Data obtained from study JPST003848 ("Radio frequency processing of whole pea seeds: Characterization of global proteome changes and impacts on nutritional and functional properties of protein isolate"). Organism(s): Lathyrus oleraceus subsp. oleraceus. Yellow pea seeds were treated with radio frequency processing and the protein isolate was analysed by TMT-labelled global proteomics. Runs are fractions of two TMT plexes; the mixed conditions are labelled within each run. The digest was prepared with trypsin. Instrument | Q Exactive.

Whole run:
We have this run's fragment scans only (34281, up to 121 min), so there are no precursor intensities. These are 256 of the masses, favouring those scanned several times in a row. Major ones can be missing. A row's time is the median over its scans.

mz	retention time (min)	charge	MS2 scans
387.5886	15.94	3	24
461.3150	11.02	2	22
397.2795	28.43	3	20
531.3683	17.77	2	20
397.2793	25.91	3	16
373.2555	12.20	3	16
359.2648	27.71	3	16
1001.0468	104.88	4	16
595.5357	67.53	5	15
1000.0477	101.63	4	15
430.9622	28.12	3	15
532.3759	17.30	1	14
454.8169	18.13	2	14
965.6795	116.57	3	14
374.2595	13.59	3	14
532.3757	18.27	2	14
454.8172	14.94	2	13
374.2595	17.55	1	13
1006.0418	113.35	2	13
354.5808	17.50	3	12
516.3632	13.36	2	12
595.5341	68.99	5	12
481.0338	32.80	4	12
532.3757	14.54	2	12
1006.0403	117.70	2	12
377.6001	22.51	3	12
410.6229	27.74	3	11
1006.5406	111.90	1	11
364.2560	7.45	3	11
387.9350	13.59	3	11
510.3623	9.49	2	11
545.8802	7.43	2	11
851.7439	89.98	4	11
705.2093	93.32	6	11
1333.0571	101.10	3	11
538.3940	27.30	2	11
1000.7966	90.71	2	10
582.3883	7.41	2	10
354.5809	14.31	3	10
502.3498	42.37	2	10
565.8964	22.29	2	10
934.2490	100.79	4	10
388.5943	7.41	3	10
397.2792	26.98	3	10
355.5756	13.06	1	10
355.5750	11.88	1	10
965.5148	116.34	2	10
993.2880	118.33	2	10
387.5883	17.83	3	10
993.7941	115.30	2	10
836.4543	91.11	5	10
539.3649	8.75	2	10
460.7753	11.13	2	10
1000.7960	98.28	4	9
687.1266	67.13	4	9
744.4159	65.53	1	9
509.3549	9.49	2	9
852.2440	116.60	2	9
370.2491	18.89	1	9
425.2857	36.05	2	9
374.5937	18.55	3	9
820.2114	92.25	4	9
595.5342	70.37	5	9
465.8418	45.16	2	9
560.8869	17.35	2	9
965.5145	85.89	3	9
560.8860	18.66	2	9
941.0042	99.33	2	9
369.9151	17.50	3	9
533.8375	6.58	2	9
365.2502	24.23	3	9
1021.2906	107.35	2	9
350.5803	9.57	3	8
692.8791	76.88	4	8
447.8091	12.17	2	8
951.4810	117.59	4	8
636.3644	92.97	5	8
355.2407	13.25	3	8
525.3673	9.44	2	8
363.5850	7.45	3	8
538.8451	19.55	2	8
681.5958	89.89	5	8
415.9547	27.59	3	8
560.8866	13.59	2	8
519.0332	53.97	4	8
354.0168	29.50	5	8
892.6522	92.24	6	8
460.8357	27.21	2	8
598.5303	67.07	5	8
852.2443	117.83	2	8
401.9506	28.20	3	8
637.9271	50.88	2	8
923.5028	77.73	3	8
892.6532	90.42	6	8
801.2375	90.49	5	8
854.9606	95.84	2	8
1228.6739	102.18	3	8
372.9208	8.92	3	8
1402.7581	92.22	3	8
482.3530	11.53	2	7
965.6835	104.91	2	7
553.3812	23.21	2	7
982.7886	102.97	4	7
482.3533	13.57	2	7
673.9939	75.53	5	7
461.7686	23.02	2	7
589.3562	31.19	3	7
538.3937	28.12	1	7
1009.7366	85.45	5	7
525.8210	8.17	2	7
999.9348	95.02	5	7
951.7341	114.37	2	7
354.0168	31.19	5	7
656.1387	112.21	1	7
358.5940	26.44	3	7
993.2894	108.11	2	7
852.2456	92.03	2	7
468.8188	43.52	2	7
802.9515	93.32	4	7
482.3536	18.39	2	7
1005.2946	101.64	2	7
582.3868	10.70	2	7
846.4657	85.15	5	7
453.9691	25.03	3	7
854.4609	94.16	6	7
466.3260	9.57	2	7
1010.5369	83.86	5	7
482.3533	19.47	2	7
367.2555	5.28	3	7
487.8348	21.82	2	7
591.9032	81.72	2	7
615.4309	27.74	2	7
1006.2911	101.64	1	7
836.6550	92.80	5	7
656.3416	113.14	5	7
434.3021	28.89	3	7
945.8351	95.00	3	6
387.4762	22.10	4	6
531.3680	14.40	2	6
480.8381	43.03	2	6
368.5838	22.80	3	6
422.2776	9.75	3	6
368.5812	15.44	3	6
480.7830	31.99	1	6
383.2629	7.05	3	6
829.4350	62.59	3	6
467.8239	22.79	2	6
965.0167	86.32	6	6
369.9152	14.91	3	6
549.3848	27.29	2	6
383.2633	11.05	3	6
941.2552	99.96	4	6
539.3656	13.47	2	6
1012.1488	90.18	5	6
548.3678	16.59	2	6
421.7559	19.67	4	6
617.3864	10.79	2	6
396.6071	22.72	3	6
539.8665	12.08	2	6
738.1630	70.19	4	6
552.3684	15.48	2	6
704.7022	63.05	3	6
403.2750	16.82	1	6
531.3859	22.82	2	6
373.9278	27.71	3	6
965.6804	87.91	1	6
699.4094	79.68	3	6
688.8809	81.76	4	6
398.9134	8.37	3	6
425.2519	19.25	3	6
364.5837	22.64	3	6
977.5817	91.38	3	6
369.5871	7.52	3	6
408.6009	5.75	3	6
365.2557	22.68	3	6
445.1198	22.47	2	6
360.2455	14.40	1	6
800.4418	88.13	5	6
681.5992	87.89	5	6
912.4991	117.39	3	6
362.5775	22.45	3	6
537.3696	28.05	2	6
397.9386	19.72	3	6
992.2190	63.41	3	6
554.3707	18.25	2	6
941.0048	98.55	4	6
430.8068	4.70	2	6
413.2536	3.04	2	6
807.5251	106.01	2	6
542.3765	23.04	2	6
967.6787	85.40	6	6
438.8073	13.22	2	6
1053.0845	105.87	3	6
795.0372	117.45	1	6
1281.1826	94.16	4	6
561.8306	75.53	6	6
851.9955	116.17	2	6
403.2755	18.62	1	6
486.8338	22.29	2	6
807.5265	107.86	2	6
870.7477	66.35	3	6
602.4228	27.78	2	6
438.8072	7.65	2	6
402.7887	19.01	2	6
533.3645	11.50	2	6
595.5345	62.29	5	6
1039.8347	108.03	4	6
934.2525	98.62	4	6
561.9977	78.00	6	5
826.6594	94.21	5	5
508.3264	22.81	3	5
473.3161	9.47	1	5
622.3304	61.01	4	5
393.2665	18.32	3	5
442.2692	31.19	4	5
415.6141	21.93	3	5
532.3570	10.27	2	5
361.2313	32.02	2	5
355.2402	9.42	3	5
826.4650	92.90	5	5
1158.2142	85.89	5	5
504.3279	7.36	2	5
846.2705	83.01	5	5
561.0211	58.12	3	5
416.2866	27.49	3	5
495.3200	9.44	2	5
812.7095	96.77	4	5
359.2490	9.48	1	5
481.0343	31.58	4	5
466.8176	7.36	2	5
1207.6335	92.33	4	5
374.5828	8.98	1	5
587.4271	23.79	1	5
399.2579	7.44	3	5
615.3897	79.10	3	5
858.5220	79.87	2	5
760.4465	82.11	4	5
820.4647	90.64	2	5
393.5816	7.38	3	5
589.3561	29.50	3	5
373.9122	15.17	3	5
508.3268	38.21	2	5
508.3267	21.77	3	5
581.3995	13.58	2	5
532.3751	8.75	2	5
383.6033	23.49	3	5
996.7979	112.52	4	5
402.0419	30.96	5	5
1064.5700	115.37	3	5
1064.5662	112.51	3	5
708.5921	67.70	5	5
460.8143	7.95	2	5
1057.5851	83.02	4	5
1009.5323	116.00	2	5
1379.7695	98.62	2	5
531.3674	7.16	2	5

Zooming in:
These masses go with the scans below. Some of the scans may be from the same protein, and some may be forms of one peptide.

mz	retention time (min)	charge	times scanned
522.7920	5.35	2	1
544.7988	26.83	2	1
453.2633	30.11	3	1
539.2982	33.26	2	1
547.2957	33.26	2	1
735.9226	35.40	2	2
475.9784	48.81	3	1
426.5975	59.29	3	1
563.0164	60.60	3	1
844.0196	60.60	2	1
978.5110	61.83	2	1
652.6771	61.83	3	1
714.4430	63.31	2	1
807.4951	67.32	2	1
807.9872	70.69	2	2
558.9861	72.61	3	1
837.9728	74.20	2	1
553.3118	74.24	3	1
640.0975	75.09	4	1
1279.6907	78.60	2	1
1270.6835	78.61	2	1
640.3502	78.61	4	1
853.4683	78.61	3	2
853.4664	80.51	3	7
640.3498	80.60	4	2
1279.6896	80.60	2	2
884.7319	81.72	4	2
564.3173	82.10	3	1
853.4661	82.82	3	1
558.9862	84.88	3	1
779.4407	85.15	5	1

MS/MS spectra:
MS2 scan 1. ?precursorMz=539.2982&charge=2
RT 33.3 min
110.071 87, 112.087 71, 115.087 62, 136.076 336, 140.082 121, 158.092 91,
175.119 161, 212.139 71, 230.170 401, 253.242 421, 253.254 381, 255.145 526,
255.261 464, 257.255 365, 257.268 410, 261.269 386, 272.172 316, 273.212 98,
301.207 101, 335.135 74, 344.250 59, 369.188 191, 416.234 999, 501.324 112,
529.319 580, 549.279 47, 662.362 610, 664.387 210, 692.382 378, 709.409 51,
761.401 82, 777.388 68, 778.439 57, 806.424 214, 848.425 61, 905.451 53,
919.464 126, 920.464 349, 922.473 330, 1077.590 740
What each peak is: y1 +R (175.119), y2 +P (272.172), y4 +YN (549.279), y5 +L (662.362), y6 +D (777.388), b1 +(tmt)-A (301.207), b2 +D (416.234), b3 +L (529.319), b4 +Y (692.382), b5 +N (806.424), y1-NH3 (158.092), y2-NH3 (255.145), y3-NH3 (369.188), a1 (273.212), a3 (501.324), a4 (664.387), precursor (1077.590), imm. R-NH3 (112.087), imm. Y (136.076), cleaved tag (230.170)
Best hit: (tmt)-ADLYNPR
Confidence in the match: confident
Source protein: Legumin J (LEGJ, P05692) (or a close relative)

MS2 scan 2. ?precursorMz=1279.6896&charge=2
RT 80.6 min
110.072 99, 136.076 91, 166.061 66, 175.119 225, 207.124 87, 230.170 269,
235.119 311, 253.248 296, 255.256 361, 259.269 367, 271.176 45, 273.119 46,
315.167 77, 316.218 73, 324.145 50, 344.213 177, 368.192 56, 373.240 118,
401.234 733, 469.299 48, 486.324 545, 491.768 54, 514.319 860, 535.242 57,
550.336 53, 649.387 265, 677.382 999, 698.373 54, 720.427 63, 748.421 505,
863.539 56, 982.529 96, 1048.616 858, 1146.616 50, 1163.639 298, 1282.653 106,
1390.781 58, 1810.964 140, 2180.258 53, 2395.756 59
What each peak is: y1 +R (175.119), y4 +YVI (550.336), y7 +SLL (863.539), y9 +AN (1048.616), y10 +N(deam) (1163.639), y12 +NI (1390.781), y15 +PHW (1810.964), b1 +(tmt)-N (344.213), b2 +G (401.234), b3 +I (514.319), b4 +Y (677.382), b5 +A (748.421), b7 +PH (982.529), b9 +WN (1282.653), b10++ +I (698.373), y2-NH3 (271.176), y10-NH3 (1146.616), a1 (316.218), a2 (373.240), a3 (486.324), a4 (649.387), a5 (720.427), PH-CO internal (207.124), PH internal (235.119), ANS internal (273.119), NSL internal (315.167), HW internal (324.145), PHWN internal (535.242), imm. H (110.072), imm. Y (136.076), cleaved tag (230.170)
Best hit: (tmt)-NGIYAPHWNIN(deam)ANSLLYVIR
Confidence in the match: fairly confident
Source protein: Legumin J (LEGJ, P05692) (or a close relative)

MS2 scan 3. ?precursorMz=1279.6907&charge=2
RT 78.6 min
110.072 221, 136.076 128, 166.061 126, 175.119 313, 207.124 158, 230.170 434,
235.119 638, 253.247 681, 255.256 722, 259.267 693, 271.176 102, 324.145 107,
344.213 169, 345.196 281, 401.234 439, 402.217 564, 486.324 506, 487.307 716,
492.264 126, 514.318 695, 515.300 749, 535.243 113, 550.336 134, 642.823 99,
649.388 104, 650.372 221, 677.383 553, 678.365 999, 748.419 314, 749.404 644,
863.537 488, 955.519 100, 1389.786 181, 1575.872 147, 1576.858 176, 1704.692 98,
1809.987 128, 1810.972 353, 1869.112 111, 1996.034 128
Same precursor as scan 2, but 2 min earlier. A modification may sit on another residue here, which would move the fragments between the two sites. The peaks in common include scan 2's y1, y4 and y7.
What each peak is: y1 +R (175.119), y4 +YVI (550.336), y7 +SLL (863.537), y12 (1389.786), y13 +W (1575.872), y15 +PH (1809.987), b1 +(tmt)-N(deam) (345.196), b2 +G (402.217), b3 +I (515.300), b4 +Y (678.365), b5 +A (749.404), y2-NH3 (271.176), a3 (487.307), a4 (650.372), PH-CO internal (207.124), PH internal (235.119), HW internal (324.145), PHWN internal (535.243), imm. H (110.072), imm. Y (136.076), cleaved tag (230.170)
Best hit: (tmt)-N(deam)GIYAPHWNINANSLLYVIR
Confidence in the match: tentative
Source protein: Legumin J (LEGJ, P05692) (or a close relative), if the peptide is right

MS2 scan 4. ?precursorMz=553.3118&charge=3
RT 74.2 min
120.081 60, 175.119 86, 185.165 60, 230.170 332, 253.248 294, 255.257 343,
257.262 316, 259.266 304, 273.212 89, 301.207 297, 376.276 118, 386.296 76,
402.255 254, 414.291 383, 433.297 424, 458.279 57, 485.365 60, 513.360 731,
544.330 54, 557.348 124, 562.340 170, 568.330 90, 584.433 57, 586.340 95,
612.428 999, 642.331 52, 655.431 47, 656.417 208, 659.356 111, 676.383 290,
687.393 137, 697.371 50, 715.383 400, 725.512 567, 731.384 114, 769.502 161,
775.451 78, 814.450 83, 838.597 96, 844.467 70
What each peak is: y1 +R (175.119), y7 (731.384), y8 +L (844.467), b1 +(tmt)-A (301.207), b2 +T (402.255), b4 +PS (586.340), b5 +E (715.383), b6 +V (814.450), b4-H2O (568.330), b5-H2O (697.371), a1 (273.212), a5 (687.393), imm. F (120.081), cleaved tag (230.170)
Best hit: (tmt)-ATPSEVLAN(-nh3)AFGLR
Confidence in the match: leaning
Source protein: Legumin J (LEGJ, P05692), if the peptide is right

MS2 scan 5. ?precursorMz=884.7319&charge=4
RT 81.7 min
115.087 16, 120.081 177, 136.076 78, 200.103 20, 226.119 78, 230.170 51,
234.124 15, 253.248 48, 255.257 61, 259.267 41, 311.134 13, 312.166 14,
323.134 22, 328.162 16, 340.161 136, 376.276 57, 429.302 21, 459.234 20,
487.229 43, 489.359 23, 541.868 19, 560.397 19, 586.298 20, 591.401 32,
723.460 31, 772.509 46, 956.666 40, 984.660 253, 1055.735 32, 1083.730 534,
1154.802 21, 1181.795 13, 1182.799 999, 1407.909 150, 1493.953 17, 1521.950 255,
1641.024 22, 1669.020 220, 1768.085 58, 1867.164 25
What each peak is: b3 +(tmt)-K(tmt)GQ (772.509), b5 +LV (984.660), b6 +V (1083.730), b7 +V (1182.799), b9 +PQ (1407.909), b10 +N (1521.950), b11 +F (1669.020), b12 +V (1768.085), b13 +V (1867.164), a5 (956.666), a6 (1055.735), a7 (1154.802), a10 (1493.953), a11 (1641.024), QA internal (200.103), PQ internal (226.119), PQN internal (340.161), PQNF internal (487.229), PQNFV internal (586.298), imm. F (120.081), imm. Y (136.076), cleaved tag (230.170)
Best hit: (tmt)-K(tmt)GQLVVVPQNFVVAEQAGEEEGLEYVVF
Confidence in the match: fairly confident
Source protein: Legumin J (LEGJ, P05692) (or a close relative)

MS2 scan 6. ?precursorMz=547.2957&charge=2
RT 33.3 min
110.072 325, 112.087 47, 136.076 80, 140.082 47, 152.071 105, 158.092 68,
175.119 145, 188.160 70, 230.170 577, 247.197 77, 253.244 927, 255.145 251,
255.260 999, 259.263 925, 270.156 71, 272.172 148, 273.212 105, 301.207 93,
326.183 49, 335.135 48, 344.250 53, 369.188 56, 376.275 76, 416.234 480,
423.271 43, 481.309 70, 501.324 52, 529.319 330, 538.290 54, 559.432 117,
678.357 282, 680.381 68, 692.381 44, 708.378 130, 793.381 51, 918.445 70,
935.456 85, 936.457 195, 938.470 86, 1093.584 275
What each peak is: nothing assigned
Best hit: no peptide assigned

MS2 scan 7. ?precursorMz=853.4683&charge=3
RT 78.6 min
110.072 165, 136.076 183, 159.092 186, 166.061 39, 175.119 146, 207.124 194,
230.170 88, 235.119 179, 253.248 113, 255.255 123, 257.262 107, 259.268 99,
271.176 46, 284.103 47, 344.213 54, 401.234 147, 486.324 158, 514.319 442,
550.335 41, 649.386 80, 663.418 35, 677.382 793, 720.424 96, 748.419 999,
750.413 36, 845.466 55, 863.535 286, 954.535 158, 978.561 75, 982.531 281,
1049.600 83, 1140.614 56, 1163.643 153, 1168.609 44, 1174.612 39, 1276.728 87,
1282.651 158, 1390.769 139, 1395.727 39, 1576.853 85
Same neutral mass as scan 2, in a different charge state, but 2 min earlier. A modification may sit on another residue here, which would move the fragments between the two sites. Recurring here: that scan's b5, b7, b9, y1, y4, y7, y10 and y12.
What each peak is: y1 +R (175.119), y4 +YVI (550.335), y5 +L (663.418), y7 +SL (863.535), y8 +N(deam) (978.561), y9 +A (1049.600), y10 +N (1163.643), y11 +I (1276.728), y12 +N (1390.769), y13 +W (1576.853), b1 +(tmt)-N (344.213), b2 +G (401.234), b3 +I (514.319), b4 +Y (677.382), b5 +A (748.419), b6 +P (845.466), b7 +H (982.531), b8 +W (1168.609), b9 +N (1282.651), b10 +I (1395.727), y2-NH3 (271.176), a3 (486.324), a4 (649.386), a5 (720.424), a7 (954.535), a8 (1140.614), PH-CO internal (207.124), PH internal (235.119), imm. H (110.072), imm. Y (136.076), imm. W (159.092), cleaved tag (230.170)
Best hit: (tmt)-NGIYAPHWNINAN(deam)SLLYVIR
Confidence in the match: confident
Source protein: Legumin J (LEGJ, P05692) (or a close relative)

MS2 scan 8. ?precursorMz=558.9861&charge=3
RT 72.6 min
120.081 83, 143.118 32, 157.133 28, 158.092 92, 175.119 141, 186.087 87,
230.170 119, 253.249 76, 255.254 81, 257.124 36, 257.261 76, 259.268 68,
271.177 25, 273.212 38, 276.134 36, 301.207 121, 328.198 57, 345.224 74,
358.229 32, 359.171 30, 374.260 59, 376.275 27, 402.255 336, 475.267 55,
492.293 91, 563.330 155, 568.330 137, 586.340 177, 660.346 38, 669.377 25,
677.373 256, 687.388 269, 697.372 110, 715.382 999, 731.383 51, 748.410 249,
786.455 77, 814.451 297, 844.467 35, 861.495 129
What each peak is: y1 +R (175.119), y3 +GL (345.224), y4 +F (492.293), y5 +A (563.330), y6 +N (677.373), y7 +A (748.410), y8 +L (861.495), b1 +(tmt)-A (301.207), b2 +T (402.255), b4 +PS (586.340), b5 +E (715.382), b6 +V (814.451), y1-NH3 (158.092), y2-NH3 (271.177), y3-NH3 (328.198), y4-NH3 (475.267), y6-NH3 (660.346), y7-NH3 (731.383), y8-NH3 (844.467), b4-H2O (568.330), b5-H2O (697.372), a1 (273.212), a2 (374.260), a5 (687.388), a6 (786.455), AN internal (186.087), ANA internal (257.124), AFG internal (276.134), imm. F (120.081), cleaved tag (230.170)
Best hit: (tmt)-ATPSEVLANAFGLR
Confidence in the match: confident
Source protein: Legumin J (LEGJ, P05692)

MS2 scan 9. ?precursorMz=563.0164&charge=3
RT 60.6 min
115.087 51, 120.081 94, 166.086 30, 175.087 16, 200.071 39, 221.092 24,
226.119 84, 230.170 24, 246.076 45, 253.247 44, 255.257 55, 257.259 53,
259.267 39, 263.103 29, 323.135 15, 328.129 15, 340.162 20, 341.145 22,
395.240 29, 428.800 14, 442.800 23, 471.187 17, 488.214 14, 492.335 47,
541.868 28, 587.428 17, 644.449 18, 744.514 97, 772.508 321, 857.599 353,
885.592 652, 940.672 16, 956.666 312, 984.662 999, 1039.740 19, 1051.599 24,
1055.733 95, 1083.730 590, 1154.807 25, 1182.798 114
Compared with scan 5, this peptide measures about 1848.87 Da lighter. The peaks in common include that scan's b3, b5, b6 and b7.
What each peak is: y1 +F (166.086), b1 +(tmt)-K(tmt) (587.428), b2 +G (644.449), b3 +Q (772.508), b4 +L (885.592), b5 +V (984.662), b6 +V (1083.730), b7 +V (1182.798), y2-NH3 (263.103), y4-NH3 (488.214), a3 (744.514), a4 (857.599), a5 (956.666), a6 (1055.733), a7 (1154.807), PQ internal (226.119), PQN internal (340.162), imm. F (120.081), cleaved tag (230.170)
Best hit: (tmt)-K(tmt)GQLVVVPQNF
Confidence in the match: confident
Source protein: Legumin J (LEGJ, P05692) (or a close relative)

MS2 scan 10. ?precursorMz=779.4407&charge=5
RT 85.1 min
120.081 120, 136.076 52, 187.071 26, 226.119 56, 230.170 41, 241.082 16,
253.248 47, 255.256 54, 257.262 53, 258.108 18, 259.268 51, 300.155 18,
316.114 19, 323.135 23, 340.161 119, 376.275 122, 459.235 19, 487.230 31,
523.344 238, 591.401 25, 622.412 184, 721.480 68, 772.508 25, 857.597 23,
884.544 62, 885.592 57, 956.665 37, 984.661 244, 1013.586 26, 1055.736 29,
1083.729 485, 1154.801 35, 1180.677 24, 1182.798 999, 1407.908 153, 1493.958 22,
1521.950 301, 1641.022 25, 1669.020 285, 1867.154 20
Relative to scan 5, the neutral mass is about 357.27 Da heavier. Recurring here: that scan's b3, b5, b6, b7, b9, b10, b11 and b13.
What each peak is: y1 +K(tmt) (376.275), y2 +F (523.344), y3 +V (622.412), y4 +V (721.480), y5 +Y (884.544), y6 +E (1013.586), b3 +(tmt)-K(tmt)GQ (772.508), b4 +L (885.592), b5 +V (984.661), b6 +V (1083.729), b7 +V (1182.798), b9 +PQ (1407.908), b10 +N (1521.950), b11 +F (1669.020), b13 +VV (1867.154), a4 (857.597), a5 (956.665), a6 (1055.736), a7 (1154.801), a10 (1493.958), a11 (1641.022), GE internal (187.071), PQ internal (226.119), EQ internal (258.108), VAE internal (300.155), GEE internal (316.114), PQN internal (340.161), PQNF internal (487.230), imm. F (120.081), imm. Y (136.076), cleaved tag (230.170)
Best hit: (tmt)-K(tmt)GQLVVVPQNFVVAEQAGEEEGLEYVVFK(tmt)
Confidence in the match: confident
Source protein: Legumin J (LEGJ, P05692) (or a close relative)

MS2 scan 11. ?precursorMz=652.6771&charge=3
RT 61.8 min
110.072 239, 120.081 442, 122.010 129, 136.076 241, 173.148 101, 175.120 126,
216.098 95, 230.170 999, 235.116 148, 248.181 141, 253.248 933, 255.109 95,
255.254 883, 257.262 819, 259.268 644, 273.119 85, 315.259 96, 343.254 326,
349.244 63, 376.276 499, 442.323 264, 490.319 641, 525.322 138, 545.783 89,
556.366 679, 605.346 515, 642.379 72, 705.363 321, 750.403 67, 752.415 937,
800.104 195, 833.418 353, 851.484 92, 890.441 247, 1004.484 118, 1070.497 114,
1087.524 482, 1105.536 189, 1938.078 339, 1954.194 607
What each peak is: y1 +K[+229.1629] (376.276), y2 +N (490.319), y3 +D (605.346), y4 +F (752.415), y5 +V (851.484), b1 +[+229.1629]-I (343.254), b2 +V (442.323), b3 +N (556.366), b4 +C[+45.9877] (705.363), b5 +Q (833.418), b6 +G (890.441), b7 +N (1004.484), b8 +T (1105.536), b8-H2O (1087.524), a1 (315.259), NT internal (216.098), GNT-H2O internal (255.109), GNT internal (273.119), imm. F (120.081), cleaved tag (230.170)
Best hit: [+229.1629]-IVNC[+45.9877]QGNTVFDNK[+229.1629]
Confidence in the match: fairly confident
Source protein: Legumin J (LEGJ, P05692)

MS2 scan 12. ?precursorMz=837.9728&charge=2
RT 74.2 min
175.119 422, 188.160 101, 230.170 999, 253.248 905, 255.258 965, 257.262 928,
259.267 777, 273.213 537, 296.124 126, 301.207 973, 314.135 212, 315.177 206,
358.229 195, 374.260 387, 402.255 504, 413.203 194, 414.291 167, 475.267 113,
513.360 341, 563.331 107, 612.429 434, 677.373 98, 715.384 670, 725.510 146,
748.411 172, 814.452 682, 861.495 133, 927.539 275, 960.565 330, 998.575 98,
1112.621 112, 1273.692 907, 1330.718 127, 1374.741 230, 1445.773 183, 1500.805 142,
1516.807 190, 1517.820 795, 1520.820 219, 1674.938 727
The same neutral mass as scan 8, at another charge, but 2 min later. Shared peaks include that scan's b2, b5, b6, y1, y5, y6, y7 and y8.
What each peak is: y1 +R (175.119), y5 (563.331), y6 +N (677.373), y7 +A (748.411), y8 +L (861.495), y9 +V (960.565), y12 +PSE (1273.692), y13 +T (1374.741), b1 +(tmt)-A (301.207), b2 +T (402.255), b5 +PSE (715.384), b6 +V (814.452), b7 +L (927.539), b8 +A (998.575), b9 +N (1112.621), b11 +AF (1330.718), y4-NH3 (475.267), a1 (273.213), a2 (374.260), precursor (1674.938), PSE-H2O internal (296.124), PSE internal (314.135), PSEV internal (413.203), cleaved tag (230.170)
Best hit: (tmt)-ATPSEVLANAFGLR
Confidence in the match: confident
Source protein: Legumin J (LEGJ, P05692)

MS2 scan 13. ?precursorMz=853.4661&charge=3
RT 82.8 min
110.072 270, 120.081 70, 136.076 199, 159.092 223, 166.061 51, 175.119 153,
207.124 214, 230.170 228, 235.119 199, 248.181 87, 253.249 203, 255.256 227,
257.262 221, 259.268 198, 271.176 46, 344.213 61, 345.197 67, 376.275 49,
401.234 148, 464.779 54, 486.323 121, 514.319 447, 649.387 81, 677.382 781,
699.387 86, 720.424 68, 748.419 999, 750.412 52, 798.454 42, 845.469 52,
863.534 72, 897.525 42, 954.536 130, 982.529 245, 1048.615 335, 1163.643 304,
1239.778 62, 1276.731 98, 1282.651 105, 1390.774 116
Same precursor as scan 7, but 4 min later. A modification may sit on another residue here, which would move the fragments between the two sites. The peaks in common include scan 7's b6, b7, b9, y1, y7, y10, y11 and y12.
What each peak is: y1 +R (175.119), y7 (863.534), y9 +AN (1048.615), y10 +N(deam) (1163.643), y11 +I (1276.731), y12 +N (1390.774), b1 +(tmt)-N (344.213), b2 +G (401.234), b3 +I (514.319), b4 +Y (677.382), b5 +A (748.419), b6 +P (845.469), b7 +H (982.529), b9 +WN (1282.651), y2-NH3 (271.176), a3 (486.323), a4 (649.387), a5 (720.424), a7 (954.536), PH-CO internal (207.124), PH internal (235.119), imm. H (110.072), imm. Y (136.076), imm. W (159.092), cleaved tag (230.170)
Best hit: (tmt)-NGIYAPHWNIN(deam)ANSLLYVIR
Confidence in the match: fairly confident
Source protein: Legumin J (LEGJ, P05692) (or a close relative)

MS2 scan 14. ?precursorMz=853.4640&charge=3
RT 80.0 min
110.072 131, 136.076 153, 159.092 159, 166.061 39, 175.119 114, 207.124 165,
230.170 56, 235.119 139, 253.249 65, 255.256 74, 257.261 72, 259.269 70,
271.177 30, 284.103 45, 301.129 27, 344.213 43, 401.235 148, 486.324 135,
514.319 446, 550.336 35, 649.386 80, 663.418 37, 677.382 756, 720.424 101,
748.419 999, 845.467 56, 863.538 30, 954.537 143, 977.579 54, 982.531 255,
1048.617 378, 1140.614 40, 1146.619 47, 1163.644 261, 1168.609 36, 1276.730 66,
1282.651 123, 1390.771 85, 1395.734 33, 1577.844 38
Same neutral mass as scan 2, at another charge. Recurring here: scan 2's b7, b9, y1, y4, y7, y9, y10 and y12.
What each peak is: y1 +R (175.119), y4 +YVI (550.336), y5 +L (663.418), y7 +SL (863.538), y8 +N (977.579), y9 +A (1048.617), y10 +N(deam) (1163.644), y11 +I (1276.730), y12 +N (1390.771), b1 +(tmt)-N (344.213), b2 +G (401.235), b3 +I (514.319), b4 +Y (677.382), b5 +A (748.419), b6 +P (845.467), b7 +H (982.531), b8 +W (1168.609), b9 +N (1282.651), b10 +I (1395.734), y2-NH3 (271.177), y10-NH3 (1146.619), a3 (486.324), a4 (649.386), a5 (720.424), a7 (954.537), a8 (1140.614), PH-CO internal (207.124), PH internal (235.119), WN internal (301.129), imm. H (110.072), imm. Y (136.076), imm. W (159.092), cleaved tag (230.170)
Best hit: (tmt)-NGIYAPHWNIN(deam)ANSLLYVIR
Confidence in the match: confident
Source protein: Legumin J (LEGJ, P05692) (or a close relative)

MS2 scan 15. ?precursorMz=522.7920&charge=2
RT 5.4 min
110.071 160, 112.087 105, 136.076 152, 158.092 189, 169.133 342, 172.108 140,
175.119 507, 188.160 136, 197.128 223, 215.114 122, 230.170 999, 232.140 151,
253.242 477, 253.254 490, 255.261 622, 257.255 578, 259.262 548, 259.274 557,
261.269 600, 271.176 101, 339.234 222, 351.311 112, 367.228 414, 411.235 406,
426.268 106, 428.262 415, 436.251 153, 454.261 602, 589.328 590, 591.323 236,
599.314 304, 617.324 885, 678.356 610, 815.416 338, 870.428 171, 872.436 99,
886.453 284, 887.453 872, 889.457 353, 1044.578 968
What each peak is: y1 +R (175.119), y2 +G (232.140), y4 +PV (428.262), y5 +Y (591.323), y6 +S (678.356), b1 +(tmt)-H (367.228), b2 +S (454.261), b3 +Y (617.324), y1-NH3 (158.092), y2-NH3 (215.114), y4-NH3 (411.235), b2-H2O (436.251), b3-H2O (599.314), a1 (339.234), a2 (426.268), a3 (589.328), precursor (1044.578), PV-CO internal (169.133), PV internal (197.128), imm. H (110.071), imm. R-NH3 (112.087), imm. Y (136.076), cleaved tag (230.170)
Best hit: (tmt)-HSYPVGR
Confidence in the match: confident
Source protein: Legumin J (LEGJ, P05692) (or a close relative)

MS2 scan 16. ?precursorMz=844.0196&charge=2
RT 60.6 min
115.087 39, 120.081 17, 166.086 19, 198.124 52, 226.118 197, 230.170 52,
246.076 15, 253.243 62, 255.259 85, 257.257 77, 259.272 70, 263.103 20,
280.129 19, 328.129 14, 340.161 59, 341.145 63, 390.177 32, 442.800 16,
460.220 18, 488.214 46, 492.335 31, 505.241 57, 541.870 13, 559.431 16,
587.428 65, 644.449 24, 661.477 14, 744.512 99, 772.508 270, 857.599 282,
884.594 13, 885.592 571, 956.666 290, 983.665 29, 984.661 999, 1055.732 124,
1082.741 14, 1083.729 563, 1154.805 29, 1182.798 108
Same neutral mass as scan 9, in a different charge state and at about the same time. Recurring here: scan 9's b1, b2, b3, b4, b5, b6, b7 and y1.
What each peak is: y1 +F (166.086), y2 +N (280.129), y4 +PQ (505.241), b1 +(tmt)-K(tmt) (587.428), b2 +G (644.449), b3 +Q (772.508), b4 +L (885.592), b5 +V (984.661), b6 +V (1083.729), b7 +V (1182.798), y2-NH3 (263.103), y3-H2O (390.177), y4-NH3 (488.214), a1 (559.431), a3 (744.512), a4 (857.599), a5 (956.666), a6 (1055.732), a7 (1154.805), PQ-CO internal (198.124), PQ internal (226.118), PQN internal (340.161), imm. F (120.081), cleaved tag (230.170)
Best hit: (tmt)-K(tmt)GQLVVVPQNF
Confidence in the match: confident
Source protein: Legumin J (LEGJ, P05692) (or a close relative)

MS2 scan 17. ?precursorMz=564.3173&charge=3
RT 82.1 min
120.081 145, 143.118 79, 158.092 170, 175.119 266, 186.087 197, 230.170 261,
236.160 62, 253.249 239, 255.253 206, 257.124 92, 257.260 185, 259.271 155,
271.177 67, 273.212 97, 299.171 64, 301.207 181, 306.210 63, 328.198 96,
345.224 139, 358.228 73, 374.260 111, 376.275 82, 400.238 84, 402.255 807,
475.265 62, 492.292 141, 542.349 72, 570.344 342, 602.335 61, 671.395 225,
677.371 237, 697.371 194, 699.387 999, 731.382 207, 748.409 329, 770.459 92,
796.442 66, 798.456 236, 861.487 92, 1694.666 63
Against scan 8, this peptide measures about 15.99 Da heavier. Recurring here: scan 8's b1, b2, y1, y3, y4, y6, y7 and y8. Moved by the same mass: that scan's b4 to 602.335, b5 to 731.382.
What each peak is: y1 +R (175.119), y3 +GL (345.224), y4 +F (492.292), y6 +NA (677.371), y7 +A (748.409), y8 +L (861.487), b1 +(tmt)-A (301.207), b2 +T (402.255), b4 +P(ox)S (602.335), b5 +E (731.382), y1-NH3 (158.092), y2-NH3 (271.177), y3-NH3 (328.198), y4-NH3 (475.265), a1 (273.212), a2 (374.260), AN internal (186.087), ANA internal (257.124), LAN internal (299.171), imm. F (120.081), cleaved tag (230.170)
Best hit: (tmt)-ATP(ox)SEVLANAFGLR
Confidence in the match: leaning
Source protein: Legumin J (LEGJ, P05692), if the peptide is right

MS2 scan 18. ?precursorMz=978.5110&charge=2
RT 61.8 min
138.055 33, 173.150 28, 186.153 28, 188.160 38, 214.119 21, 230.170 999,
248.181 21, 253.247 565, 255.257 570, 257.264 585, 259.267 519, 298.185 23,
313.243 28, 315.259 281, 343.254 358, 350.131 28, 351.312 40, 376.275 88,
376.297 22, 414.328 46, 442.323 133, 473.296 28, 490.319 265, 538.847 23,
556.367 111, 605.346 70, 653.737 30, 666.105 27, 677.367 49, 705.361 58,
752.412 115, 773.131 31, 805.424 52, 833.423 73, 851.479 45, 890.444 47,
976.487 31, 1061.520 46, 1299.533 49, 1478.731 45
Same neutral mass as scan 11, in a different charge state and at about the same time. Shared peaks include scan 11's b4, b5, b6, y1, y2, y3, y4 and y5.
What each peak is: y1 +K[+229.1629] (376.275), y2 +N (490.319), y3 +D (605.346), y4 +F (752.412), y5 +V (851.479), b1 +[+229.1629]-I (343.254), b2 +V (442.323), b3 +N (556.367), b4 +C[+45.9877] (705.361), b5 +Q (833.423), b6 +G (890.444), y2-NH3 (473.296), a1 (315.259), a2 (414.328), a4 (677.367), a5 (805.424), cleaved tag (230.170)
Best hit: [+229.1629]-IVNC[+45.9877]QGNTVFDNK[+229.1629]
Confidence in the match: fairly confident
Source protein: Legumin J (LEGJ, P05692)

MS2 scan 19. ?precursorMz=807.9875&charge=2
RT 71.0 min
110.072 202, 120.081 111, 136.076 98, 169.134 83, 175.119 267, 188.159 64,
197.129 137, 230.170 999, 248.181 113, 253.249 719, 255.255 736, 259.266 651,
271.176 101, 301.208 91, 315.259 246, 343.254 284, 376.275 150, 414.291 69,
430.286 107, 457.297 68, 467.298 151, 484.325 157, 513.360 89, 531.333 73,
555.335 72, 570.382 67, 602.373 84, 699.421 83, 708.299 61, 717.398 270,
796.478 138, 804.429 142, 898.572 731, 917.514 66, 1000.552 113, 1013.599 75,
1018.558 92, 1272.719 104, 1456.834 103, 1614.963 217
What each peak is: y1 +R (175.119), y4 +PVL (484.325), y8 (898.572), y9 +N(deam) (1013.599), y12 +STA (1272.719), b1 +(tmt)-I (343.254), b2 +S (430.286), b3 +T (531.333), b4 +A (602.373), b5 +N(deam) (717.398), b6 +S (804.429), b7 +L (917.514), b8 +T (1018.558), y2-NH3 (271.176), y4-NH3 (467.298), b8-H2O (1000.552), a1 (315.259), precursor (1614.963), cleaved tag (230.170)
Best hit: (tmt)-ISTAN(deam)SLTLPVLR
Confidence in the match: confident
Source protein: Legumin J (LEGJ, P05692)

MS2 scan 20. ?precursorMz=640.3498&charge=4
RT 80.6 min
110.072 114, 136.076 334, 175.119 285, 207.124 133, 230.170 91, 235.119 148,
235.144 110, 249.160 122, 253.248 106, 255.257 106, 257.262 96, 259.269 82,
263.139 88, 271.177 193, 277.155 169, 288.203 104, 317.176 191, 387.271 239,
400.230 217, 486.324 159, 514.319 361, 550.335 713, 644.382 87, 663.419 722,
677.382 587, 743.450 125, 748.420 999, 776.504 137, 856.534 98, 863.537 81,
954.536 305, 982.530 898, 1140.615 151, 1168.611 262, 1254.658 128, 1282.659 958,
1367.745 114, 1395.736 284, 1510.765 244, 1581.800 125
Same neutral mass as scan 14, in a different charge state. The peaks in common include scan 14's b7, b8, b9, b10, y1, y4, y5 and y7.
What each peak is: y1 +R (175.119), y2 +I (288.203), y3 +V (387.271), y4 +Y (550.335), y5 +L (663.419), y6 +L (776.504), y7 +S (863.537), b3 +(tmt)-NGI (514.319), b4 +Y (677.382), b5 +A (748.420), b7 +PH (982.530), b8 +W (1168.611), b9 +N (1282.659), b10 +I (1395.736), b11 +N(deam) (1510.765), b12 +A (1581.800), y2-NH3 (271.177), a3 (486.324), a7 (954.536), a8 (1140.615), a9 (1254.658), a10 (1367.745), PH-CO internal (207.124), PH internal (235.119), YV-CO internal (235.144), IY-CO internal (249.160), YV internal (263.139), IY internal (277.155), imm. H (110.072), imm. Y (136.076), cleaved tag (230.170)
Best hit: (tmt)-NGIYAPHWNIN(deam)ANSLLYVIR
Confidence in the match: leaning
Also possible: (tmt)-NGIYAPHWNINAN(deam)SLLYVIR (doubtful); (tmt)-NGIYAPHWNINANSLLYVIR selected as M+1 (doubtful)
Source protein: Legumin J (LEGJ, P05692) (or a close relative)

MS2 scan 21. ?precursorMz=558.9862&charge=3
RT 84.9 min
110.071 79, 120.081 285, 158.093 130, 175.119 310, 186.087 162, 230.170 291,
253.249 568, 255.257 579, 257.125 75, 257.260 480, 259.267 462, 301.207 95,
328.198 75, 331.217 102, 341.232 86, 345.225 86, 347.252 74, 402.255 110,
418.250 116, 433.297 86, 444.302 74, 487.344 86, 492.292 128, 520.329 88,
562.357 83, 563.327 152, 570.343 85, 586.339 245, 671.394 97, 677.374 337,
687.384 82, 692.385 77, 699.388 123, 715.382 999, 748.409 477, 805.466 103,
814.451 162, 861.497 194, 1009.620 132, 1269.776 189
Same precursor as scan 8, but 12 min later. Shared peaks include that scan's b6, y1, y3, y4, y5, y6, y7 and y8.
What each peak is: y1 +R (175.119), y3 +GL (345.225), y4 +F (492.292), y5 +A (563.327), y6 +N (677.374), y7 +A (748.409), y8 +L (861.497), b1 +(tmt)-A (301.207), b2 +T (402.255), b4 +PS (586.339), b5 +E (715.382), b6 +V (814.451), y1-NH3 (158.093), y3-NH3 (328.198), a5 (687.384), AN internal (186.087), ANA internal (257.125), imm. F (120.081), cleaved tag (230.170)
Best hit: (tmt)-ATPSEVLANAFGLR
Confidence in the match: confident
Source protein: Legumin J (LEGJ, P05692)

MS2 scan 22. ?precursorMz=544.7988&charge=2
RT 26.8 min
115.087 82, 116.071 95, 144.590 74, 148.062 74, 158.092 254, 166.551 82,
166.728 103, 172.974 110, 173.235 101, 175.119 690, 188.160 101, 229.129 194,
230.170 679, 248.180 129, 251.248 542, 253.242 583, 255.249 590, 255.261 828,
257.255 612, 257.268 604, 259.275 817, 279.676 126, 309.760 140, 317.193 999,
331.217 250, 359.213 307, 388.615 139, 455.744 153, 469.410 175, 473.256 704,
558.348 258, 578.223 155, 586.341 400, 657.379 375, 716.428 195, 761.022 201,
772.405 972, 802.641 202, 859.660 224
What each peak is: y1 +R (175.119), y3 +AA (317.193), b1 +(tmt)-E (359.213), b2 +N (473.256), b3 +I (586.341), b4 +A (657.379), b5 +D (772.405), y1-NH3 (158.092), y2-NH3 (229.129), a1 (331.217), a3 (558.348), cleaved tag (230.170)
Best hit: (tmt)-ENIADAAR
Confidence in the match: confident
Source protein: Legumin J (LEGJ, P05692)

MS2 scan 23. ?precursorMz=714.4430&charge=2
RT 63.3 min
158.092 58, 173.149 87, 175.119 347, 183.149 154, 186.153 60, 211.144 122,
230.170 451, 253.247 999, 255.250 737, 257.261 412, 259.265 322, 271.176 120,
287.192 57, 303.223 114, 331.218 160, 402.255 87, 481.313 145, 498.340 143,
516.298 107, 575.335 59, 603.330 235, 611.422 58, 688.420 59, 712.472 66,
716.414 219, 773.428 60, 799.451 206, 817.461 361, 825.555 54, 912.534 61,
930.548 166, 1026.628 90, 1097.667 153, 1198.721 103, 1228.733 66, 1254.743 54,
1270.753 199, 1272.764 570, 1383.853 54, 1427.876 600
What each peak is: nothing assigned
Best hit: no reliable match

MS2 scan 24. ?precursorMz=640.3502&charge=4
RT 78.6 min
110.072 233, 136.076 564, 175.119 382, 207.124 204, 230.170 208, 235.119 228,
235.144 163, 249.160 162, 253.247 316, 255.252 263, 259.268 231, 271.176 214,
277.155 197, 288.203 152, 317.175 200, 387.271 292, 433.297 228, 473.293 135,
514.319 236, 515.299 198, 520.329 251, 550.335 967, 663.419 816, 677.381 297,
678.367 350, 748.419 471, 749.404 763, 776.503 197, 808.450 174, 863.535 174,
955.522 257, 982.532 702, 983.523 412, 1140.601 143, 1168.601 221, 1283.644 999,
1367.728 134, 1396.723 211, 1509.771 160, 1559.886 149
Same neutral mass as scan 14, at another charge. A modification may sit on another residue here, which would move the fragments between the two sites. Shared peaks include scan 14's y1, y4, y5 and y7.
What each peak is: y1 +R (175.119), y2 +I (288.203), y3 +V (387.271), y4 +Y (550.335), y5 +L (663.419), y6 +L (776.503), y7 +S (863.535), b3 +(tmt)-N(deam)GI (515.299), b4 +Y (678.367), b5 +A (749.404), b7 +PH (983.523), b9 +WN (1283.644), b10 +I (1396.723), y2-NH3 (271.176), a7 (955.522), PH-CO internal (207.124), PH internal (235.119), IY-CO internal (249.160), IY internal (277.155), imm. H (110.072), imm. Y (136.076), cleaved tag (230.170)
Best hit: (tmt)-N(deam)GIYAPHWNINANSLLYVIR
Confidence in the match: leaning
Also possible: (tmt)-NGIYAPHWN(deam)INANSLLYVIR (doubtful)
Source protein: Legumin J (LEGJ, P05692) (or a close relative)

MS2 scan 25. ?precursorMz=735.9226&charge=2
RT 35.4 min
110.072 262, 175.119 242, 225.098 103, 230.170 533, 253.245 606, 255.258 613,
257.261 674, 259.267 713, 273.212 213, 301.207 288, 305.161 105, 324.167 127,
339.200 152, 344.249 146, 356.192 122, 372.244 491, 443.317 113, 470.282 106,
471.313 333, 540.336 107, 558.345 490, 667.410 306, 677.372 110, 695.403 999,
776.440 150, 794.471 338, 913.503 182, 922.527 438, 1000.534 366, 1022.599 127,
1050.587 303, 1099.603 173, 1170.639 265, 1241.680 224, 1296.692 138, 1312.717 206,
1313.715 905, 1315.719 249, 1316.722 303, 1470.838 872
What each peak is: y1 +R (175.119), y5 (677.372), y6 +V (776.440), y7 +H (913.503), y8 +S (1000.534), y9 +V (1099.603), y10 +A (1170.639), b1 +(tmt)-A (301.207), b2 +A (372.244), b3 +V (471.313), b4 +S (558.345), b5 +H (695.403), b6 +V (794.471), b7 +Q (922.527), b8 +Q (1050.587), y2-NH3 (305.161), b4-H2O (540.336), b5-H2O++ (339.200), a1 (273.212), a2 (344.249), a3 (443.317), a5 (667.410), a8 (1022.599), precursor (1470.838), SH internal (225.098), VSH internal (324.167), VQQ internal (356.192), imm. H (110.072), cleaved tag (230.170)
Best hit: (tmt)-AAVSHVQQVFR
Confidence in the match: confident
Source protein: Legumin J (LEGJ, P05692)

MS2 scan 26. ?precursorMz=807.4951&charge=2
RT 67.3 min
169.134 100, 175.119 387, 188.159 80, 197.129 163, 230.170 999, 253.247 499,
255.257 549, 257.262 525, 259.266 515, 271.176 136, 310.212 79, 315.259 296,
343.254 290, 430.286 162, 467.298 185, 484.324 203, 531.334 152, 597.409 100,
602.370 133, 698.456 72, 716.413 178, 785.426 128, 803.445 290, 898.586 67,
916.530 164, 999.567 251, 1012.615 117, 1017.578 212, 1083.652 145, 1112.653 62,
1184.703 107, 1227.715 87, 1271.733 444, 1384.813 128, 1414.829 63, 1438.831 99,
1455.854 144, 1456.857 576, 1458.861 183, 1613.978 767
Against scan 19, the neutral mass is about 0.98 Da lighter. Recurring here: that scan's b1, b2, b3, b4, y1 and y4. Shifted by that mass: that scan's b5 to 716.413, b6 to 803.445, b7 to 916.530, b8 to 1017.578, y9 to 1012.615.
What each peak is: y1 +R (175.119), y4 +PVL (484.324), y5 +L (597.409), y6 +T (698.456), y9 +NSL (1012.615), y10 +A (1083.652), y11 +T (1184.703), y12 +S (1271.733), b1 +(tmt)-I (343.254), b2 +S (430.286), b3 +T (531.334), b4 +A (602.370), b5 +N (716.413), b6 +S (803.445), b7 +L (916.530), b8 +T (1017.578), b10 +LP (1227.715), y2-NH3 (271.176), y4-NH3 (467.298), b8-H2O (999.567), b9-H2O (1112.653), a1 (315.259), precursor (1613.978), PV-CO internal (169.134), PV internal (197.129), LPV internal (310.212), cleaved tag (230.170)
Best hit: (tmt)-ISTANSLTLPVLR
Confidence in the match: confident
Source protein: Legumin J (LEGJ, P05692)

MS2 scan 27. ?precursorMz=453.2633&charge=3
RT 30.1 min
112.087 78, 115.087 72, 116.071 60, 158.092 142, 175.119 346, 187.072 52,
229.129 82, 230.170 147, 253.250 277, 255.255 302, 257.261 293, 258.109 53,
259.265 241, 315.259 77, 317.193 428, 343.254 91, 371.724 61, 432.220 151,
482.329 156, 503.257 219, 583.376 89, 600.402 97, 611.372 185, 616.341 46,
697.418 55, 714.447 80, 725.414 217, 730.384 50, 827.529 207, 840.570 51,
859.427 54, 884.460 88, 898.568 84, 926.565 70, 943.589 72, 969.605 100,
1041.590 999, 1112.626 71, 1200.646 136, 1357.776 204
Relative to scan 22, this peptide measures about 269.19 Da heavier. Shared peaks include that scan's y1 and y3. Moved by the same mass: scan 22's b4 to 926.565 (b6 here), b5 to 1041.590 (b7 here).
What each peak is: y1 +R (175.119), y3 +AA (317.193), y4 +D (432.220), y5 +A (503.257), y6 +I (616.341), y7 +N (730.384), y8 +E (859.427), b1 +(tmt)-I (343.254), b4++ +REN (371.724), b6 +IA (926.565), b7 +D (1041.590), b8 +A (1112.626), y1-NH3 (158.092), y2-NH3 (229.129), b2-NH3 (482.329), b3-NH3 (611.372), b4-NH3 (725.414), a1 (315.259), a3 (600.402), a6 (898.568), precursor (1357.776), AD internal (187.072), ADA internal (258.109), imm. R-NH3 (112.087), cleaved tag (230.170)
Best hit: (tmt)-IRENIADAAR
Confidence in the match: confident
Source protein: Legumin J (LEGJ, P05692)

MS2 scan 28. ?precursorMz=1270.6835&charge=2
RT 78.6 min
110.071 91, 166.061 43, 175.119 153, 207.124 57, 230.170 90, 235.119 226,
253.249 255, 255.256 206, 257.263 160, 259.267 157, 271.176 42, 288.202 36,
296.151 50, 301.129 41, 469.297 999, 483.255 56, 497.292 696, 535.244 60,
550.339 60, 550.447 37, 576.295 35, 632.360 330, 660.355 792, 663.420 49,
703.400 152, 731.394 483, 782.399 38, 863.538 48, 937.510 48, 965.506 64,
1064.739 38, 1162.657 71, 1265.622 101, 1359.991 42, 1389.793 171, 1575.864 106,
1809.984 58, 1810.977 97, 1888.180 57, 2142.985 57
Against scan 2, the neutral mass is about 18.01 Da lighter. The peaks in common include scan 2's y1, y4 and y7.
What each peak is: y1 +R (175.119), y2 +I (288.202), y4 +YV (550.339), y5 +L (663.420), y7 +SL (863.538), y10 +NAN (1162.657), y12 +NI (1389.793), y13 +W (1575.864), y15 +PH (1809.984), b3 +(tmt)-N(-nh3)GI (497.292), b4 +Y (660.355), b5 +A (731.394), b7 +PH (965.506), b9 +WN (1265.622), b12++ +INA (782.399), y2-NH3 (271.176), a3 (469.297), a4 (632.360), a5 (703.400), a7 (937.510), PH-CO internal (207.124), PH internal (235.119), WN internal (301.129), PHWN internal (535.244), imm. H (110.071), cleaved tag (230.170), y15 M+1 (1810.977)
Best hit: (tmt)-N(-nh3)GIYAPHWNINANSLLYVIR
Confidence in the match: leaning
Source protein: Legumin J (LEGJ, P05692) (or a close relative), if the peptide is right

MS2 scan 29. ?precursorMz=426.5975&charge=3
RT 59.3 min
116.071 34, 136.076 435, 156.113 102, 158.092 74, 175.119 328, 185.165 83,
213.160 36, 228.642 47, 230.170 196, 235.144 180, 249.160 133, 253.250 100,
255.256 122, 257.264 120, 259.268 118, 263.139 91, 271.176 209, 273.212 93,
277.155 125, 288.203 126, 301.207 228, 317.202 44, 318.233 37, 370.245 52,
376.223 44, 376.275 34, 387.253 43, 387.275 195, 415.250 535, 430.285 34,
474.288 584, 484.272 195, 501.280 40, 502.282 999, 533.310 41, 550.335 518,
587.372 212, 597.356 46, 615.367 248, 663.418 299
Relative to scan 14, this peptide measures about 1280.60 Da lighter. The peaks in common include scan 14's y1, y4 and y5.
What each peak is: y1 +R (175.119), y2 +I (288.203), y3 +V (387.275), y4 +Y (550.335), y5 +L (663.418), b1 +(tmt)-A (301.207), b2 +N (415.250), b3 +S (502.282), b4 +L (615.367), y1-NH3 (158.092), y2-NH3 (271.176), y3-NH3 (370.245), y4-NH3 (533.310), b3-H2O (484.272), b4-H2O (597.356), a1 (273.212), a2 (387.253), a3 (474.288), a4 (587.372), VI-CO internal (185.165), VI internal (213.160), YV-CO internal (235.144), LY-CO internal (249.160), YV internal (263.139), LY internal (277.155), LYV internal (376.223), imm. Y (136.076), cleaved tag (230.170)
Best hit: (tmt)-ANSLLYVIR
Confidence in the match: confident
Source protein: Legumin J (LEGJ, P05692) (or a close relative)

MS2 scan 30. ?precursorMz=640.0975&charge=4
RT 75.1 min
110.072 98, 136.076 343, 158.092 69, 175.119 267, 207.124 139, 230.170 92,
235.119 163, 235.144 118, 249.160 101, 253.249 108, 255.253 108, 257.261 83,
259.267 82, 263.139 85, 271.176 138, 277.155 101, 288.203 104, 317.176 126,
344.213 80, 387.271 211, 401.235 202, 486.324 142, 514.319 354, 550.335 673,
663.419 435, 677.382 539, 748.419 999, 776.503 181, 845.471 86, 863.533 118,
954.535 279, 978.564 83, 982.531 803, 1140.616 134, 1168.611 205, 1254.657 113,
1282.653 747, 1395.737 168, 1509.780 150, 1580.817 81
Relative to scan 2, this peptide measures about 1.00 Da lighter. Shared peaks include scan 2's b3, b4, b5, b7, b9, y1, y4 and y7.
What each peak is: y1 +R (175.119), y2 +I (288.203), y3 +V (387.271), y4 +Y (550.335), y5 +L (663.419), y6 +L (776.503), y7 +S (863.533), b1 +(tmt)-N (344.213), b2 +G (401.235), b3 +I (514.319), b4 +Y (677.382), b5 +A (748.419), b6 +P (845.471), b7 +H (982.531), b8 +W (1168.611), b9 +N (1282.653), b10 +I (1395.737), b11 +N (1509.780), b12 +A (1580.817), y1-NH3 (158.092), y2-NH3 (271.176), a3 (486.324), a7 (954.535), a8 (1140.616), a9 (1254.657), PH-CO internal (207.124), PH internal (235.119), YV-CO internal (235.144), IY-CO internal (249.160), YV internal (263.139), IY internal (277.155), imm. H (110.072), imm. Y (136.076), cleaved tag (230.170)
Best hit: (tmt)-NGIYAPHWNINANSLLYVIR
Confidence in the match: fairly confident
Source protein: Legumin J (LEGJ, P05692) (or a close relative)

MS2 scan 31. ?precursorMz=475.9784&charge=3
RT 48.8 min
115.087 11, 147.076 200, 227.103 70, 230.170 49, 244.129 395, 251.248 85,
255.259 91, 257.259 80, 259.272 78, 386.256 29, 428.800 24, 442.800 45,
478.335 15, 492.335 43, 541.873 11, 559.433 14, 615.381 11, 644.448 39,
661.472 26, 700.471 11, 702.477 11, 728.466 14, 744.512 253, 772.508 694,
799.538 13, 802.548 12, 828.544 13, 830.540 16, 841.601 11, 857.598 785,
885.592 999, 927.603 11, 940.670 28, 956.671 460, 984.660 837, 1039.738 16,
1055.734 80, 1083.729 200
Against scan 16, the neutral mass is about 261.11 Da lighter. The peaks in common include that scan's b2, b3, b4, b5 and b6. Shifted by that mass: that scan's y4 to 244.129 (y2 here).
What each peak is: y1 +Q (147.076), y2 +P (244.129), b2 +(tmt)-K(tmt)G (644.448), b3 +Q (772.508), b4 +L (885.592), b5 +V (984.660), b6 +V (1083.729), y2-NH3 (227.103), a1 (559.433), a3 (744.512), a4 (857.598), a5 (956.671), a6 (1055.734), cleaved tag (230.170)
Best hit: (tmt)-K(tmt)GQLVVVPQ
Confidence in the match: confident
Source protein: Legumin J (LEGJ, P05692) (or a close relative)

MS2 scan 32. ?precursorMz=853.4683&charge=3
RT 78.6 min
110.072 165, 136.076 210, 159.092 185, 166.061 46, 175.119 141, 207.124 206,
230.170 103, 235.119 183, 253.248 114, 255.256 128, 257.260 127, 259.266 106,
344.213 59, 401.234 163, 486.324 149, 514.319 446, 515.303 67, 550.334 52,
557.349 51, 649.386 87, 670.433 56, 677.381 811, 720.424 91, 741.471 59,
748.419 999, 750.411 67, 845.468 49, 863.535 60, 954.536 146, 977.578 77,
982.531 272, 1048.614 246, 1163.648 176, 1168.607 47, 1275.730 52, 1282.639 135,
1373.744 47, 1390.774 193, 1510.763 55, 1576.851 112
Same precursor as scan 7 and at about the same time. A modification may sit on another residue here, which would move the fragments between the two sites. The peaks in common include scan 7's b7, b8, y1, y4, y7, y10, y12 and y13.
What each peak is: y1 +R (175.119), y4 +YVI (550.334), y7 +SLL (863.535), y8 +N (977.578), y9 +A (1048.614), y10 +N(deam) (1163.648), y12 +NI (1390.774), y13 +W (1576.851), b1 +(tmt)-N (344.213), b2 +G (401.234), b3 +I (514.319), b4 +Y (677.381), b5 +A (748.419), b6 +P (845.468), b7 +H (982.531), b8 +W (1168.607), b11 +NIN(deam) (1510.763), y12-NH3 (1373.744), a3 (486.324), a4 (649.386), a5 (720.424), a7 (954.536), PH-CO internal (207.124), PH internal (235.119), imm. H (110.072), imm. Y (136.076), imm. W (159.092), cleaved tag (230.170)
Best hit: (tmt)-NGIYAPHWNIN(deam)ANSLLYVIR
Confidence in the match: confident
Source protein: Legumin J (LEGJ, P05692) (or a close relative)

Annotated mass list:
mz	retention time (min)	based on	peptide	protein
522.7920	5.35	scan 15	(tmt)-HSYPVGR	LEGJ (or a close relative)
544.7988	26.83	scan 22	(tmt)-ENIADAAR	LEGJ
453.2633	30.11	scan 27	(tmt)-IRENIADAAR	LEGJ
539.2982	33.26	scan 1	(tmt)-ADLYNPR	LEGJ (or a close relative)
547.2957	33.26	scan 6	not assigned	-
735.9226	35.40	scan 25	(tmt)-AAVSHVQQVFR	LEGJ
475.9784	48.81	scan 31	(tmt)-K(tmt)GQLVVVPQ	LEGJ (or a close relative)
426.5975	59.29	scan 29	(tmt)-ANSLLYVIR	LEGJ (or a close relative)
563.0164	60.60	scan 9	(tmt)-K(tmt)GQLVVVPQNF	LEGJ (or a close relative)
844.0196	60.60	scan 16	(tmt)-K(tmt)GQLVVVPQNF	LEGJ (or a close relative)
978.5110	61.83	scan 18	[+229.1629]-IVNC[+45.9877]QGNTVFDNK[+229.1629]	LEGJ
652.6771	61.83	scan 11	[+229.1629]-IVNC[+45.9877]QGNTVFDNK[+229.1629]	LEGJ
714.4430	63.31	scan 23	not assigned	-
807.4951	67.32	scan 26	(tmt)-ISTANSLTLPVLR	LEGJ
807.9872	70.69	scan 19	(tmt)-ISTAN(deam)SLTLPVLR	LEGJ
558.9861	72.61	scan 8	(tmt)-ATPSEVLANAFGLR	LEGJ
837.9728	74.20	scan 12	(tmt)-ATPSEVLANAFGLR	LEGJ
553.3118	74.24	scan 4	(tmt)-ATPSEVLAN(-nh3)AFGLR (uncertain)	LEGJ, if the peptide is right
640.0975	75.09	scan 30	(tmt)-NGIYAPHWNINANSLLYVIR	LEGJ (or a close relative)
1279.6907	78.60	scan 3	(tmt)-N(deam)GIYAPHWNINANSLLYVIR (uncertain)	LEGJ (or a close relative), if the peptide is right
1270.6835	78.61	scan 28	(tmt)-N(-nh3)GIYAPHWNINANSLLYVIR (uncertain)	LEGJ (or a close relative), if the peptide is right
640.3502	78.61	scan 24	(tmt)-N(deam)GIYAPHWNINANSLLYVIR (site uncertain)	LEGJ (or a close relative)
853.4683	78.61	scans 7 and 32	(tmt)-NGIYAPHWNINAN(deam)SLLYVIR	LEGJ (or a close relative)
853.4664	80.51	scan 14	(tmt)-NGIYAPHWNIN(deam)ANSLLYVIR	LEGJ (or a close relative)
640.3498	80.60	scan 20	(tmt)-NGIYAPHWNIN(deam)ANSLLYVIR (modification uncertain)	LEGJ (or a close relative)
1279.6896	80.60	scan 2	(tmt)-NGIYAPHWNIN(deam)ANSLLYVIR	LEGJ (or a close relative)
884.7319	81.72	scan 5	(tmt)-K(tmt)GQLVVVPQNFVVAEQAGEEEGLEYVVF	LEGJ (or a close relative)
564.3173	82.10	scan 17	(tmt)-ATP(ox)SEVLANAFGLR (uncertain)	LEGJ, if the peptide is right
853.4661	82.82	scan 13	(tmt)-NGIYAPHWNIN(deam)ANSLLYVIR	LEGJ (or a close relative)
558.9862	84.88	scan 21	(tmt)-ATPSEVLANAFGLR	LEGJ
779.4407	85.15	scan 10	(tmt)-K(tmt)GQLVVVPQNFVVAEQAGEEEGLEYVVFK(tmt)	LEGJ (or a close relative)

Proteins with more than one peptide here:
- Scans 1, 2, 5, 7, 8, 9, 10, 11, 12, 13, 14, 15, 16, 18, 19, 20, 21, 22, 24, 25, 26, 27, 29, 30, 31 and 32: 14 peptides of Legumin J (LEGJ, P05692). These scans cover residues 210-216, 333-349, 353-365, 379-398, 405-417, 420-448 and 453-477 of its 503 residues. 8 of the peptides could also come from a close relative. Scans 3, 4, 17 and 28 may belong here too.